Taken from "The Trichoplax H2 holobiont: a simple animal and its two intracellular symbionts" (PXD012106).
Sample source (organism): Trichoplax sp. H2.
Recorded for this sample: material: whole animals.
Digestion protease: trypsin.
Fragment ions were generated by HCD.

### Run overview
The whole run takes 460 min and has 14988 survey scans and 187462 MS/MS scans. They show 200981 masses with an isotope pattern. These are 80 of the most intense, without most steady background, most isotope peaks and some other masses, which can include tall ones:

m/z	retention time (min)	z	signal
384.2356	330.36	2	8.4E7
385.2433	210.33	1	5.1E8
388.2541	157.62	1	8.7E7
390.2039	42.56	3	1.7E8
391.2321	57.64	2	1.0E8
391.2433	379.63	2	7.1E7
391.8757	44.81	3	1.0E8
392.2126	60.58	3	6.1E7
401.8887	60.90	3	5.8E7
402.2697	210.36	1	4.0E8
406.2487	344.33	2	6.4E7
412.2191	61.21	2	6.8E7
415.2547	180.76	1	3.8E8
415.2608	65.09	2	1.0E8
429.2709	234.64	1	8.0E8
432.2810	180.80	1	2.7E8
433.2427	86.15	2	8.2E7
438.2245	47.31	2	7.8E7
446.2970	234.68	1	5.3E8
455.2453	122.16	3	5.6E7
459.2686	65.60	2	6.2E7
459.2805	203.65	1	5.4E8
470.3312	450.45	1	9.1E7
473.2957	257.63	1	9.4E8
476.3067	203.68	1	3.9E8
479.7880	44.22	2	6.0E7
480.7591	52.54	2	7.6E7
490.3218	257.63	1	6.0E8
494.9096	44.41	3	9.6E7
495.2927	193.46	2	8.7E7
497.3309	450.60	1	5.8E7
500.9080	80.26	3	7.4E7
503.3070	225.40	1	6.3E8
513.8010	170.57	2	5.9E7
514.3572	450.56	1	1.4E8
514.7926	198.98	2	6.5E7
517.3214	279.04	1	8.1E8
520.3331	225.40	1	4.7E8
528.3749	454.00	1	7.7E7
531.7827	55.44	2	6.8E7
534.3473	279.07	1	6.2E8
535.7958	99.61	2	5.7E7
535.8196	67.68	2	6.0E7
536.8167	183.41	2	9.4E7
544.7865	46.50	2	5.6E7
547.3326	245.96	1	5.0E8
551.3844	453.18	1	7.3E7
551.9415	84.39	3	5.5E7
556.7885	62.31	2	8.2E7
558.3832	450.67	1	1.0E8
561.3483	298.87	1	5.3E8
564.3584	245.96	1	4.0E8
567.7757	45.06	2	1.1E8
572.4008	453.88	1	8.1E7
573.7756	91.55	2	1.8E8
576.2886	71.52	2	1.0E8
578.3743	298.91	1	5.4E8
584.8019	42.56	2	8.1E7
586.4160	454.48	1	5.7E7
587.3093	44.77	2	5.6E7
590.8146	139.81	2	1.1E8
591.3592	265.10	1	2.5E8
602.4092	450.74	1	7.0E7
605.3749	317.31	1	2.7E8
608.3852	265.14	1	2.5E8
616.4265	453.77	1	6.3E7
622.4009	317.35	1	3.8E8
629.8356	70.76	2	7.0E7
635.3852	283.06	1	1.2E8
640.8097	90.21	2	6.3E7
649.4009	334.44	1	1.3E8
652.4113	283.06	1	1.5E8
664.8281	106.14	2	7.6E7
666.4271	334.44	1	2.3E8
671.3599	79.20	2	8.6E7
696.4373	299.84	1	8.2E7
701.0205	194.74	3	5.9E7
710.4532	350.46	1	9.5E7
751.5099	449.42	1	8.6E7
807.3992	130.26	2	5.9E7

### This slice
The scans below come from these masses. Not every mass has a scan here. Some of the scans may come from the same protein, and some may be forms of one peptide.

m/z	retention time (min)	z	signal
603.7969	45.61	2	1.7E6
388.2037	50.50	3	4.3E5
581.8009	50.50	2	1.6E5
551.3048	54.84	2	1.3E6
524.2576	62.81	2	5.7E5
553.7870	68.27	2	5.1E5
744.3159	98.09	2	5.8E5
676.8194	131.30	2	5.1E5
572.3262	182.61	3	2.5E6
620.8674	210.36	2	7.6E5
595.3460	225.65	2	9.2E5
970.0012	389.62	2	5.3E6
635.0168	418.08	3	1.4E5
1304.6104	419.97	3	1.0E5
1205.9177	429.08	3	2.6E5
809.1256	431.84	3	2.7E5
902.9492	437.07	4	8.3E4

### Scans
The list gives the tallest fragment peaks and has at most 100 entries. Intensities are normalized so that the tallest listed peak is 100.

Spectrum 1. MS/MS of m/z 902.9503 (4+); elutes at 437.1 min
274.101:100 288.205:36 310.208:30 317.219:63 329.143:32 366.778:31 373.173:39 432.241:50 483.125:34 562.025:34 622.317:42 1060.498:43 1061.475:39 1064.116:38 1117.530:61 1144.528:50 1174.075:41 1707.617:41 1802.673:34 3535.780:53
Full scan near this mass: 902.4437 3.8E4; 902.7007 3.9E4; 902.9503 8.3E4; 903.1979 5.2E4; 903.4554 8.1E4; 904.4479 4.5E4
Peak assignments: 274.101 is b3; 317.219 is y3; 373.173 is b4; 432.241 is y4; 1060.498 is y19 2+
Candidates, best first:
#1 TGDVAFDEILTVLLNEIDSDDKNMVENALDGLK picked at isotope +2 - very low
#2 TGDVAFDEILTVLLNEIDSDDKN[+0.9840]MVENALDGLK picked at isotope +1 - very low
#3 TGDVAFDEILTVLLN[+0.9840]EIDSDDKNMVENALDGLK picked at isotope +1 - very low
#4 TGDVAFDEILTVLLNEIDSDDKNMVEN[+0.9840]ALDGLK picked at isotope +1 - very low
Deamidation and a 13C precursor both add about 1 Da.

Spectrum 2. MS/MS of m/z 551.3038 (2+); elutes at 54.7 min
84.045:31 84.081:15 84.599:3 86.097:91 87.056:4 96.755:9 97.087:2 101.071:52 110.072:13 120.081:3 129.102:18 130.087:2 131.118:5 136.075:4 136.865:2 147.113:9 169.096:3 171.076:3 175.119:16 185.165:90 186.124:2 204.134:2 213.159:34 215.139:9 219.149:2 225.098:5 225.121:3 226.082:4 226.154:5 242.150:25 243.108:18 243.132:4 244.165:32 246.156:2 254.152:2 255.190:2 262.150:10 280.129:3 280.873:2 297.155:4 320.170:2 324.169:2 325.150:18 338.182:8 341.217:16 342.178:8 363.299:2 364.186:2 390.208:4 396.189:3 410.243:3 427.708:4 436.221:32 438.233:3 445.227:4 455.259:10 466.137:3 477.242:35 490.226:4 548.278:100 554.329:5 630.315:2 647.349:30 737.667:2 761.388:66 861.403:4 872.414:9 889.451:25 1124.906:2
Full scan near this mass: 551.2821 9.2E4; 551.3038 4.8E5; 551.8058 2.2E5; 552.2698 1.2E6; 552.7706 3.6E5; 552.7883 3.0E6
Peak assignments: 84.045 is Imm-Q-NH3; 86.097 is Imm-L/I; 87.056 is Imm-N; 101.071 is Imm-Q; 175.119 is y1; 185.165 is a2; 213.159 is b2; 242.150 is int LQ; 243.108 is int QN; 262.150 is y2; 341.217 is b3; 342.178 is int QNV; 390.208 is y3; 436.221 is y8-H2O 2+; 438.233 is b4-NH3; 445.227 is y8 2+; 455.259 is b4; 477.242 is y4; 548.278 is y5; 554.329 is b5; 630.315 is y6-NH3; 647.349 is y6; 761.388 is y7; 872.414 is y8-NH3; 889.451 is y8
Candidates, best first:
#1 VLQNVASQSR - very high

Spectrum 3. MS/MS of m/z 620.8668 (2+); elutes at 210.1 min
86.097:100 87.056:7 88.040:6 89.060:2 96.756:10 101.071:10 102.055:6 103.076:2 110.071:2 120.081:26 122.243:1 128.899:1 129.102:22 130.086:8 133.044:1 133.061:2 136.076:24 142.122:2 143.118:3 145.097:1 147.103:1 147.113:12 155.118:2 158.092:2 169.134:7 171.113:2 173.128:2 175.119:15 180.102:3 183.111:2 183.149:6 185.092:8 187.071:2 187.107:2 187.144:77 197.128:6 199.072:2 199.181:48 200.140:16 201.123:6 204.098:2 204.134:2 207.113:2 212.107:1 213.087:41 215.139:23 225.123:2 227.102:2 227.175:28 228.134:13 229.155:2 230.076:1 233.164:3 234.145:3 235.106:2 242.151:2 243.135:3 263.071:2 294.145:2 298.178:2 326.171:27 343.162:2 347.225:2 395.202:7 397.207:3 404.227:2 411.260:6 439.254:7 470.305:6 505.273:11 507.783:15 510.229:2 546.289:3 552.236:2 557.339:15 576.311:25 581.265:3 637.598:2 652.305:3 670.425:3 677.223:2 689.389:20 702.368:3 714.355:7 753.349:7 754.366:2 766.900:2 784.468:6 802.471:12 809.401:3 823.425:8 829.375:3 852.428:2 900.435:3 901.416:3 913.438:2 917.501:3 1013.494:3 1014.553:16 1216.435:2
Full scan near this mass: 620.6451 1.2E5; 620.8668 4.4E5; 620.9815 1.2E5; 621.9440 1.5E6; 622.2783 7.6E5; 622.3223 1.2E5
Peak assignments: 86.097 is Imm-L/I; 88.040 is Imm-D; 101.071 is Imm-Q; 158.092 is y1-NH3; 175.119 is y1; 199.181 is a2; 227.175 is b2; 326.171 is int LPD; 404.227 is y3; 411.260 is a4; 439.254 is b4; 505.273 is y4; 507.783 is y9 2+; 576.311 is y5; 689.389 is y6; 784.468 is y7-H2O; 802.471 is y7; 917.501 is y8; 1014.553 is y9
Candidates, best first:
#1 LLPDIIATTQR - very high

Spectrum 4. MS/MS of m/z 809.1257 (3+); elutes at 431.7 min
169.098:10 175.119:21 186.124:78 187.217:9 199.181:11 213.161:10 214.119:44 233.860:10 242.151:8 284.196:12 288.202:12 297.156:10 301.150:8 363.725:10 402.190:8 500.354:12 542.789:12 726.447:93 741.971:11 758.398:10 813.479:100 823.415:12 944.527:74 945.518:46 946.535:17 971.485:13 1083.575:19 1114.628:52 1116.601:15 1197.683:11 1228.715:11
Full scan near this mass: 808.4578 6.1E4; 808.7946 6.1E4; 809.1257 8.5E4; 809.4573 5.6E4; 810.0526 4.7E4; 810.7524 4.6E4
Peak assignments: 175.119 is y1; 186.124 is a2; 213.161 is int VL; 214.119 is b2; 242.151 is int QL; 284.196 is int LLG; 288.202 is y2; 297.156 is b3-H2O; 363.725 is y6 2+; 500.354 is y4; 726.447 is y6; 813.479 is y7; 944.527 is y8; 946.535 is y17-NH3 2+; 1083.575 is b10; 1114.628 is y10
Candidates, best first:
#1 NVTAEQLDVLLLGLMSPEVILR picked at isotope +2 - high

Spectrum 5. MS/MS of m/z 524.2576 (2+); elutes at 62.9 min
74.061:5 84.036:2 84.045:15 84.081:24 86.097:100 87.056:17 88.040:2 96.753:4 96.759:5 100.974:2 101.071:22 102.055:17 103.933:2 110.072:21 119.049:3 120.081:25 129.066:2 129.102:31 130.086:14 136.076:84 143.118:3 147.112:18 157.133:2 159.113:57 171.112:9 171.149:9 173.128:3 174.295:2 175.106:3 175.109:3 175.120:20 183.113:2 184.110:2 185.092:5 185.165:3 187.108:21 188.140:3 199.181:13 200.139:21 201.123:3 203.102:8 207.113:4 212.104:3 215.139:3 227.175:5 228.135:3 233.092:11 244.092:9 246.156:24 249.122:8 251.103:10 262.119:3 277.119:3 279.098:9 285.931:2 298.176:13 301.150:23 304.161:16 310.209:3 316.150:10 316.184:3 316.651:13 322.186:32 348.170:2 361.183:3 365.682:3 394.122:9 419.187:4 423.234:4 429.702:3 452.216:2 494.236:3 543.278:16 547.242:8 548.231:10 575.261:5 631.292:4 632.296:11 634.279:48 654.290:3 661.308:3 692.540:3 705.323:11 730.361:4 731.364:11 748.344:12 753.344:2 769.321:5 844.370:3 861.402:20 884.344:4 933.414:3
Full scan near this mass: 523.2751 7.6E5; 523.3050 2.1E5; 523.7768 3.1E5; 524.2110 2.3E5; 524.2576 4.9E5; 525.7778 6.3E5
Peak assignments: 86.097 is Imm-L/I; 87.056 is Imm-N; 88.040 is Imm-D; 159.113 is a2; 175.120 is y1; 187.108 is b2; 246.156 is y2; 301.150 is b3; 361.183 is y3; 547.242 is y5; 634.279 is y6; 861.402 is y8
Candidates, best first:
#1 SVNISADDAR - very high
Looks chimeric with: TTIVHGDFR (2+, m/z 523.27): 203.102 is b2; 316.184 is b3; 322.186 is y2; 494.236 is y4; 631.292 is y5; 730.361 is y6

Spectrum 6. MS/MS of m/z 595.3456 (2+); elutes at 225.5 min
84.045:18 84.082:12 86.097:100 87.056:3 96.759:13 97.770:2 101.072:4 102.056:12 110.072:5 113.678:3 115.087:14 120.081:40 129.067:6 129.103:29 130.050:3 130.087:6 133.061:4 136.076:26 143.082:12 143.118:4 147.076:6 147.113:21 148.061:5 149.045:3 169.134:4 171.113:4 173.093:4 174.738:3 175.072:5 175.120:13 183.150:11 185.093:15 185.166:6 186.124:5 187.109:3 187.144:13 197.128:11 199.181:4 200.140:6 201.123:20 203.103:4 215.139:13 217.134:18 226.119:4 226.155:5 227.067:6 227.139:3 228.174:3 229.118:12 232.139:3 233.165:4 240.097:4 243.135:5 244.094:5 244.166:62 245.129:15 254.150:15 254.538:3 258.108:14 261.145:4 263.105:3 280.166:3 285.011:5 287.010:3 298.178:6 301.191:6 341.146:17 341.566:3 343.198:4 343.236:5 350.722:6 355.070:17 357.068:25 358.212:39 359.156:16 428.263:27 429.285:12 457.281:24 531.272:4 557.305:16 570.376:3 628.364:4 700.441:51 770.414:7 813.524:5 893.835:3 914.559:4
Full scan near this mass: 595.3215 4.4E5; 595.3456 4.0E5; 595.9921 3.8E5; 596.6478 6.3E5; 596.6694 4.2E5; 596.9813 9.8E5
Peak assignments: 84.082 is Imm-K-NH3; 86.097 is Imm-L/I; 120.081 is Imm-F; 129.103 is y1-H2O; 130.087 is y1-NH3; 147.076 is a2; 147.113 is y1; 175.072 is b2; 226.155 is y2-H2O; 227.139 is y2-NH3; 244.166 is y2; 258.108 is b3-H2O; 343.236 is y3; 350.722 is y6 2+; 358.212 is int LPF; 359.156 is b4-H2O; 457.281 is int PFLV; 700.441 is y6; 813.524 is y7
Candidates, best first:
#1 SSTTLPFLVPK - very high

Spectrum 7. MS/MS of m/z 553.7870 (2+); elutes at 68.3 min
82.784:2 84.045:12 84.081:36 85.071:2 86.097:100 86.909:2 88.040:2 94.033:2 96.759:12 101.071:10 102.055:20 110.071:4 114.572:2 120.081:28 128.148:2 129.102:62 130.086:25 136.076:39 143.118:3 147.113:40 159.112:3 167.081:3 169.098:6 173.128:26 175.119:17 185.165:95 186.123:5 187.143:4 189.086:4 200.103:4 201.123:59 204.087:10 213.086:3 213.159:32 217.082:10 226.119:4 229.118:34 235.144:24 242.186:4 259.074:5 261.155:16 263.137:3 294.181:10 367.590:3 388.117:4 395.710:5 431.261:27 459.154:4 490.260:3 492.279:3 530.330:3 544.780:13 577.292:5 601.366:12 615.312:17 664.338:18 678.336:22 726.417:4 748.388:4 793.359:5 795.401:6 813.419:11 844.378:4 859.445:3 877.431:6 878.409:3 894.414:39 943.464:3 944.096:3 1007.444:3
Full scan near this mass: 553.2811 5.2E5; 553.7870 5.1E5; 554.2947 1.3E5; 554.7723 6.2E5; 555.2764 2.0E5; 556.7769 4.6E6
Peak assignments: 86.097 is Imm-L/I; 88.040 is Imm-D; 175.119 is y1; 185.165 is a2; 213.159 is b2; 490.260 is y4; 544.780 is p-H2O 2+; 577.292 is y5; 678.336 is y6; 793.359 is y7; 894.414 is y8
Candidates, best first:
#1 LVTDTSTVDR - very high

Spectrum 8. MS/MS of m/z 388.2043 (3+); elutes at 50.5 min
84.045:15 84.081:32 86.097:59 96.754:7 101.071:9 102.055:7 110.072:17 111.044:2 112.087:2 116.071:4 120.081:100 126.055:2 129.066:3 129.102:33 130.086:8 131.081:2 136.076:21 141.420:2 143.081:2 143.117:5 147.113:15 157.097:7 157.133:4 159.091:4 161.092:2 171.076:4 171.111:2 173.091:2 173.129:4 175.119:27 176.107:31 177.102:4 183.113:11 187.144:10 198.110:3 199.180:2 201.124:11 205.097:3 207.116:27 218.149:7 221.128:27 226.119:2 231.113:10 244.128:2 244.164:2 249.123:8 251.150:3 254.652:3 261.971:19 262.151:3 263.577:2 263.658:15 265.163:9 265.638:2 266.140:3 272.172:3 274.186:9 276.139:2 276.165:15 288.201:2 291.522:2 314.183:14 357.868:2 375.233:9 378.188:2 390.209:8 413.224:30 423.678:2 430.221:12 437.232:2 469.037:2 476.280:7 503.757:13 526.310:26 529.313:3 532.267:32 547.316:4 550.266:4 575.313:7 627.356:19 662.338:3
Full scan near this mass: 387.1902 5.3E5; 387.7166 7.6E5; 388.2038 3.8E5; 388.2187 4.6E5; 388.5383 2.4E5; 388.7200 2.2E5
Peak assignments: 84.045 is Imm-E-H2O; 102.055 is Imm-E; 112.087 is Imm-R-NH3; 120.081 is Imm-F; 129.102 is a2; 157.097 is b2; 175.119 is y1; 265.163 is y4 2+; 272.172 is y2; 276.165 is a3; 378.188 is y6-NH3 2+; 430.221 is y7 2+; 503.757 is y8 2+; 529.313 is y4; 532.267 is y9 2+
Candidates, best first:
#1 VGFSNETRPR - very high

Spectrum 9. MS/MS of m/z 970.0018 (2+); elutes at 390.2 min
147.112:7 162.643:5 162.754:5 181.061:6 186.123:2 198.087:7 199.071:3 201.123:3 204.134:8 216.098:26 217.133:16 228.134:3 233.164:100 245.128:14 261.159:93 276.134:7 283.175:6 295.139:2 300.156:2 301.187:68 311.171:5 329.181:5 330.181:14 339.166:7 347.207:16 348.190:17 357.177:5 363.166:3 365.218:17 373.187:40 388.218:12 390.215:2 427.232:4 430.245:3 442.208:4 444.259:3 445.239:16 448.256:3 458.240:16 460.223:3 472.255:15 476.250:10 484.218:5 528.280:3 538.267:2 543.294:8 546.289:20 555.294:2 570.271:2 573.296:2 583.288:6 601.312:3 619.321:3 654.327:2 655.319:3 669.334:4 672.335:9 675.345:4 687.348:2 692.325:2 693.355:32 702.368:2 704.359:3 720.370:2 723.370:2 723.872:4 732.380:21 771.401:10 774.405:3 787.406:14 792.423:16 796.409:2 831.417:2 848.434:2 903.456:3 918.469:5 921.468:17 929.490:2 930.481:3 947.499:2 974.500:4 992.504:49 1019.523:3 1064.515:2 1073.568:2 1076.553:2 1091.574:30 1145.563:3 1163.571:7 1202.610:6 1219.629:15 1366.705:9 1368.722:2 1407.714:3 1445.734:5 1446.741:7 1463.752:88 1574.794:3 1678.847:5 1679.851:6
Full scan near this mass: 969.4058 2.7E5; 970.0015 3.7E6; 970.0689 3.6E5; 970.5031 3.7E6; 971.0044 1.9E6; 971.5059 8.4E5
Peak assignments: no ion series assigned
Candidates, best first: none found

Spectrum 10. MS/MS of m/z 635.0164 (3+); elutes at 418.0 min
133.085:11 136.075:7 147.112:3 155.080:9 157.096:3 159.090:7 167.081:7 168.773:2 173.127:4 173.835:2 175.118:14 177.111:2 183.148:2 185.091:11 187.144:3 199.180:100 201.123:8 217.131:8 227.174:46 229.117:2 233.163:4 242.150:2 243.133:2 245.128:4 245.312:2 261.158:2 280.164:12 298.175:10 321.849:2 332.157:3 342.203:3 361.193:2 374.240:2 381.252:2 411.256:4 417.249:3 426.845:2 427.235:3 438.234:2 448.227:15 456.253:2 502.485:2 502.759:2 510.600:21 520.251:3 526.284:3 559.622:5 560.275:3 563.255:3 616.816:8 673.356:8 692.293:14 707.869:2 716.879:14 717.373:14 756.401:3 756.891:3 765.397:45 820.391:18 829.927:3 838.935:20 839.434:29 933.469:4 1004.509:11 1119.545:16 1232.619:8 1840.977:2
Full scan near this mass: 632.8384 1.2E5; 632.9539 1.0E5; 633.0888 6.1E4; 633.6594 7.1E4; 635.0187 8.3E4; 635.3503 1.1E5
Peak assignments: 157.096 is int PS-CO; 159.090 is Imm-W; 167.081 is int PS-H2O; 173.127 is int SL-CO; 175.118 is y1; 185.091 is int PS; 199.180 is a2; 201.123 is int SL; 217.131 is int FP-CO; 227.174 is b2; 229.117 is int LD; 233.163 is int IF-CO; 245.128 is int FP; 261.158 is int IF; 280.164 is int PSL-H2O; 298.175 is int PSL; 332.157 is int FPS; 342.203 is int LLD; 361.193 is y2; 374.240 is b3; 411.256 is int PSLL; 448.227 is y3; 502.759 is y8 2+; 510.600 is y13 3+; 526.284 is int PSLLD; 559.622 is y14 3+; 560.275 is y9 2+; 563.255 is y4; 616.816 is y10 2+; 673.356 is y11 2+; 692.293 is y5; 707.869 is y12-H2O 2+; 716.879 is y12 2+; 756.401 is y13-H2O 2+; 756.891 is y13-NH3 2+; 765.397 is y13 2+; 820.391 is y6; 829.927 is y14-H2O 2+; 838.935 is y14 2+; 839.434 is y14 2+ 13C; 933.469 is y7; 1004.509 is y8; 1119.545 is y9; 1232.619 is y10
Candidates, best first:
#1 LIFPSLLDALKEDSWR - very high

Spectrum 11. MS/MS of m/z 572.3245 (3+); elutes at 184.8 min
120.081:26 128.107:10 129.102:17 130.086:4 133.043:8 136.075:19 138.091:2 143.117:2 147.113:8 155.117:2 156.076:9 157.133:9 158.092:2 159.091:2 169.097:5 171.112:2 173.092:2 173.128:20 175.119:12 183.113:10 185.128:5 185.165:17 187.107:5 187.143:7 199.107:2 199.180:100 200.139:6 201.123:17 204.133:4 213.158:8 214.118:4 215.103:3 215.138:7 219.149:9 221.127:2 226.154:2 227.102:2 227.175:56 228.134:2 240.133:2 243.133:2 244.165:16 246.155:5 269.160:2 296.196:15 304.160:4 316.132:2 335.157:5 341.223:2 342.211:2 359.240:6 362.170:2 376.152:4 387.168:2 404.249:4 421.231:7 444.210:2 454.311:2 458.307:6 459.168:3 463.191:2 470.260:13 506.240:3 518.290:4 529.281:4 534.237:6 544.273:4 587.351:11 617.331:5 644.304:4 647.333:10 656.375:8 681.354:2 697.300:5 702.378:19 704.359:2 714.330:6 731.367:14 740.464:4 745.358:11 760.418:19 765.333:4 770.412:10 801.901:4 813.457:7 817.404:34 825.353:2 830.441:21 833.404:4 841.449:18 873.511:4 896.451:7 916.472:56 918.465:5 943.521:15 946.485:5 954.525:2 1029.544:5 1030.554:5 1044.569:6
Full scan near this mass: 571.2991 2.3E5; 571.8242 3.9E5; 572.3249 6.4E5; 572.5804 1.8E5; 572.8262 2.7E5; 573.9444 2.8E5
Peak assignments: no ion series assigned
Candidates, best first: no peptide assigned
Several fragments fit a peptide of similar m/z: LLVDDEVIAR (2+, m/z 571.82): 175.119 is y1; 227.175 is b2; 246.155 is y2; 359.240 is y3; 458.307 is y4; 587.351 is y5; 702.378 is y6; 817.404 is y7; 916.472 is y8

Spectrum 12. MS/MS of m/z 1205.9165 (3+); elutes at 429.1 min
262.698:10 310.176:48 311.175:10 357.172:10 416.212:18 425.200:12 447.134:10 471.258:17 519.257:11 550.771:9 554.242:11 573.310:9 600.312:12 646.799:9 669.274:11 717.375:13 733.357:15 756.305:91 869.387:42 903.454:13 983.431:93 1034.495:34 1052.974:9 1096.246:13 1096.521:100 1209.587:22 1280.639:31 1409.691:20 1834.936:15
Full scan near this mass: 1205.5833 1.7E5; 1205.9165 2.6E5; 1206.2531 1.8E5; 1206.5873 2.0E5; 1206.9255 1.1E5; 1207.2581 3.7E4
Peak assignments: 310.176 is y2; 425.200 is y3; 447.134 is int SDED; 471.258 is b5; 554.242 is y4; 600.312 is b6-H2O; 669.274 is y5; 756.305 is y6; 869.387 is y7; 903.454 is b9; 983.431 is y8; 1034.495 is b10; 1096.521 is y9; 1209.587 is y10; 1280.639 is y11; 1409.691 is y12
Candidates, best first:
#1 VVGSQFVDAMVNNVLQDFNQEALLNISDEDYK picked at isotope +1 - high

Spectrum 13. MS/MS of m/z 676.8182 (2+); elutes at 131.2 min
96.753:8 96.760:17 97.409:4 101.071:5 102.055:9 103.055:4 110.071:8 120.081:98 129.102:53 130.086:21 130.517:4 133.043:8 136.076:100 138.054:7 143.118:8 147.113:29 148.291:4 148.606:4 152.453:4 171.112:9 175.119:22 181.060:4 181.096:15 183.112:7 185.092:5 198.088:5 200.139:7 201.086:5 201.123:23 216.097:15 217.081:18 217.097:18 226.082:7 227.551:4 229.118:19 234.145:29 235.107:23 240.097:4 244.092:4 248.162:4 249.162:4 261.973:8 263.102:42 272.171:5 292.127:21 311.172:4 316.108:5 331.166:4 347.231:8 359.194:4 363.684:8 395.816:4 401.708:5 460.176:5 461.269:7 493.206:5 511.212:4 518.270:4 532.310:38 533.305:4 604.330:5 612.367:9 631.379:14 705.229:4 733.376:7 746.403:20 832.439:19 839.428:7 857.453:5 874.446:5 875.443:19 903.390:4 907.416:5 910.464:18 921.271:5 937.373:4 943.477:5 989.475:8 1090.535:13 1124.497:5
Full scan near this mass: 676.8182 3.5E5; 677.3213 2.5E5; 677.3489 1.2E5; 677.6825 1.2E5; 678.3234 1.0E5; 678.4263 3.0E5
Peak assignments: 102.055 is Imm-E; 120.081 is Imm-F; 129.102 is y1-H2O; 130.086 is y1-NH3; 147.113 is y1; 234.145 is y2; 235.107 is a2; 263.102 is b2; 347.231 is y3; 460.176 is b4-H2O; 461.269 is y4; 532.310 is y5; 631.379 is y6; 705.229 is b6-NH3; 746.403 is y7; 875.443 is y8; 989.475 is y9; 1090.535 is y10
Candidates, best first:
#1 FDTNEDVANLSK - very high

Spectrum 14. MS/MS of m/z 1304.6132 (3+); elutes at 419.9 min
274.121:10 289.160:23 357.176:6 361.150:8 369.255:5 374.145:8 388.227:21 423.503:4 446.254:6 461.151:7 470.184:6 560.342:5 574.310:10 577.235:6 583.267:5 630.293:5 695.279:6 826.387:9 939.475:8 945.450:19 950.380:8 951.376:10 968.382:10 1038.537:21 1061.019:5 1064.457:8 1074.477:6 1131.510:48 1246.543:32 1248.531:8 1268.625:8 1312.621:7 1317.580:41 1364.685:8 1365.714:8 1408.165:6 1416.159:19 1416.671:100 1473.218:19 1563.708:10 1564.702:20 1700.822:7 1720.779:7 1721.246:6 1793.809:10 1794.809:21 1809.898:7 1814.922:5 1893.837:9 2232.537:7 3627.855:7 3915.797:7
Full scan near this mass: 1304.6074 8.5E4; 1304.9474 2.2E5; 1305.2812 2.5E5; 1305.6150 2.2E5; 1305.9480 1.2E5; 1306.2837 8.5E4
Peak assignments: 274.121 is b2; 289.160 is y2; 357.176 is int NEL; 361.150 is b3; 374.145 is int C[+57.0215]NV; 388.227 is y3; 470.184 is int PENE; 574.310 is y4; 577.235 is b5-H2O; 583.267 is int PENEL; 945.450 is y7; 950.380 is b8-H2O; 951.376 is b8-NH3; 968.382 is b8; 1061.019 is y18 2+; 1064.457 is b9-NH3; 1074.477 is y8; 1131.510 is y9; 1246.543 is y10; 1317.580 is y11; 1416.159 is y24 2+; 1416.671 is y12; 1563.708 is y13; 1793.809 is y15; 1794.809 is y15 13C
Candidates, best first:
#1 C[+57.0215]ISSFC[+57.0215]NVIPENELKDIVTEFVADGENQEWVNR - very high

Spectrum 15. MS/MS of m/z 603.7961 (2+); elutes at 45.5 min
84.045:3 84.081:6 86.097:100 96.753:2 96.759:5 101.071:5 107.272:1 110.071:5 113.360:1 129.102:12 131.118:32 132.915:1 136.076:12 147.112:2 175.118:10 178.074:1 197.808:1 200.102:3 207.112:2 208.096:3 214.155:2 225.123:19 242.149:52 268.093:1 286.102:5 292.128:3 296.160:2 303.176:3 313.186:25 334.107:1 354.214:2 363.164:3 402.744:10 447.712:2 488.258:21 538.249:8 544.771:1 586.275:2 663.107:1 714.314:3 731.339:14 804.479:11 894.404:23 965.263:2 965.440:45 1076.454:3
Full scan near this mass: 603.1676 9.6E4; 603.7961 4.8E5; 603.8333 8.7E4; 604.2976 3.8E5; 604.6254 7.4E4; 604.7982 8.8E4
Peak assignments: no ion series assigned
Candidates, best first: not identified

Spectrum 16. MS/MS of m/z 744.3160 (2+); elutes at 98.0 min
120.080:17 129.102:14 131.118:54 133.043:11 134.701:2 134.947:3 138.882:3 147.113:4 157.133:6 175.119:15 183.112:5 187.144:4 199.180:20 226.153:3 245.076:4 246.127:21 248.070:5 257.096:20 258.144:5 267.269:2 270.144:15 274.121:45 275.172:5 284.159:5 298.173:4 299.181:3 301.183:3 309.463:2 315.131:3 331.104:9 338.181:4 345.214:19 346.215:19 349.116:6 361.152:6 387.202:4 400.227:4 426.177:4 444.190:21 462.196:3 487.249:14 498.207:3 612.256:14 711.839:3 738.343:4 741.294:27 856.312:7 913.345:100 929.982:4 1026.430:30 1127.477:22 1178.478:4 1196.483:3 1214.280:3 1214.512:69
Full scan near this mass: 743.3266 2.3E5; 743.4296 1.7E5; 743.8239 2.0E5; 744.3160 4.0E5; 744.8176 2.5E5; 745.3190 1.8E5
Peak assignments: 133.043 is Imm-C(cam); 175.119 is y1; 245.076 is int DE; 246.127 is a2; 248.070 is int C[+57.0215]S; 274.121 is b2; 331.104 is int C[+57.0215]ST-H2O; 338.181 is y2; 349.116 is int C[+57.0215]ST; 361.152 is b3; 444.190 is b4-H2O; 462.196 is b4; 498.207 is y3; 612.256 is y4; 741.294 is y5; 856.312 is y6; 913.345 is y7; 1026.430 is y8; 1127.477 is y9; 1196.483 is y10-H2O; 1214.512 is y10
Candidates, best first:
#1 LC[+57.0215]STLGDENC[+57.0215]YR - very high

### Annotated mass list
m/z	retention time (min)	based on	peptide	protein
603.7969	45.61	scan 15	no label	-
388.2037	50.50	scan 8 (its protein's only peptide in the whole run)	VGFSNETRPR	Actin-related protein 6 (B3SC04) (rests on one peptide)
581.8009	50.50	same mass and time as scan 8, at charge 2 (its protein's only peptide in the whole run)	VGFSNETRPR	Actin-related protein 6 (B3SC04) (rests on one peptide)
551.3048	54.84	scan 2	VLQNVASQSR	TOG domain-containing protein (B3S1W8)
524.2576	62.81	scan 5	SVNISADDAR	TOG domain-containing protein (B3S1W8)
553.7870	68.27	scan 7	LVTDTSTVDR	TOG domain-containing protein (B3S1W8)
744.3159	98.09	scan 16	LC[+57.0215]STLGDENC[+57.0215]YR	TOG domain-containing protein (B3S1W8)
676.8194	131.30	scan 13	FDTNEDVANLSK	TOG domain-containing protein (B3S1W8)
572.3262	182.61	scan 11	no label	-
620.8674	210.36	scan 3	LLPDIIATTQR	TOG domain-containing protein (B3S1W8)
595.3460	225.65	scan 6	SSTTLPFLVPK	TOG domain-containing protein (B3S1W8)
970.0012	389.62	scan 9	no label	-
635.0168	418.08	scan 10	LIFPSLLDALKEDSWR	TOG domain-containing protein (B3S1W8)
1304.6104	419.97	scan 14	C[+57.0215]ISSFC[+57.0215]NVIPENELKDIVTEFVADGENQEWVNR	TOG domain-containing protein (B3S1W8)
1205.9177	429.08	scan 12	VVGSQFVDAMVNNVLQDFNQEALLNISDEDYK picked at isotope +1	TOG domain-containing protein (B3S1W8)
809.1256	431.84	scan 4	NVTAEQLDVLLLGLMSPEVILR picked at isotope +2	TOG domain-containing protein (B3S1W8)
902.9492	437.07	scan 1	TGDVAFDEILTVLLNEIDSDDKNMVENALDGLK picked at isotope +2 (only a guess)	TOG domain-containing protein (B3S1W8), if the peptide is right

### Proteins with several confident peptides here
- Scans 2, 3, 4, 5, 6, 7, 10, 12, 13, 14 and 16: 11 peptides of TOG domain-containing protein (TRIADDRAFT_58366, B3S1W8, Trichoplax adhaerens). These scans cover residues 663-694, 924-957, 979-988, 1003-1014, 1374-1389, 1581-1590, 1612-1622, 1951-1961, 2313-2345 and 2478-2487 of its 2499 residues. Scan 1 may belong here too.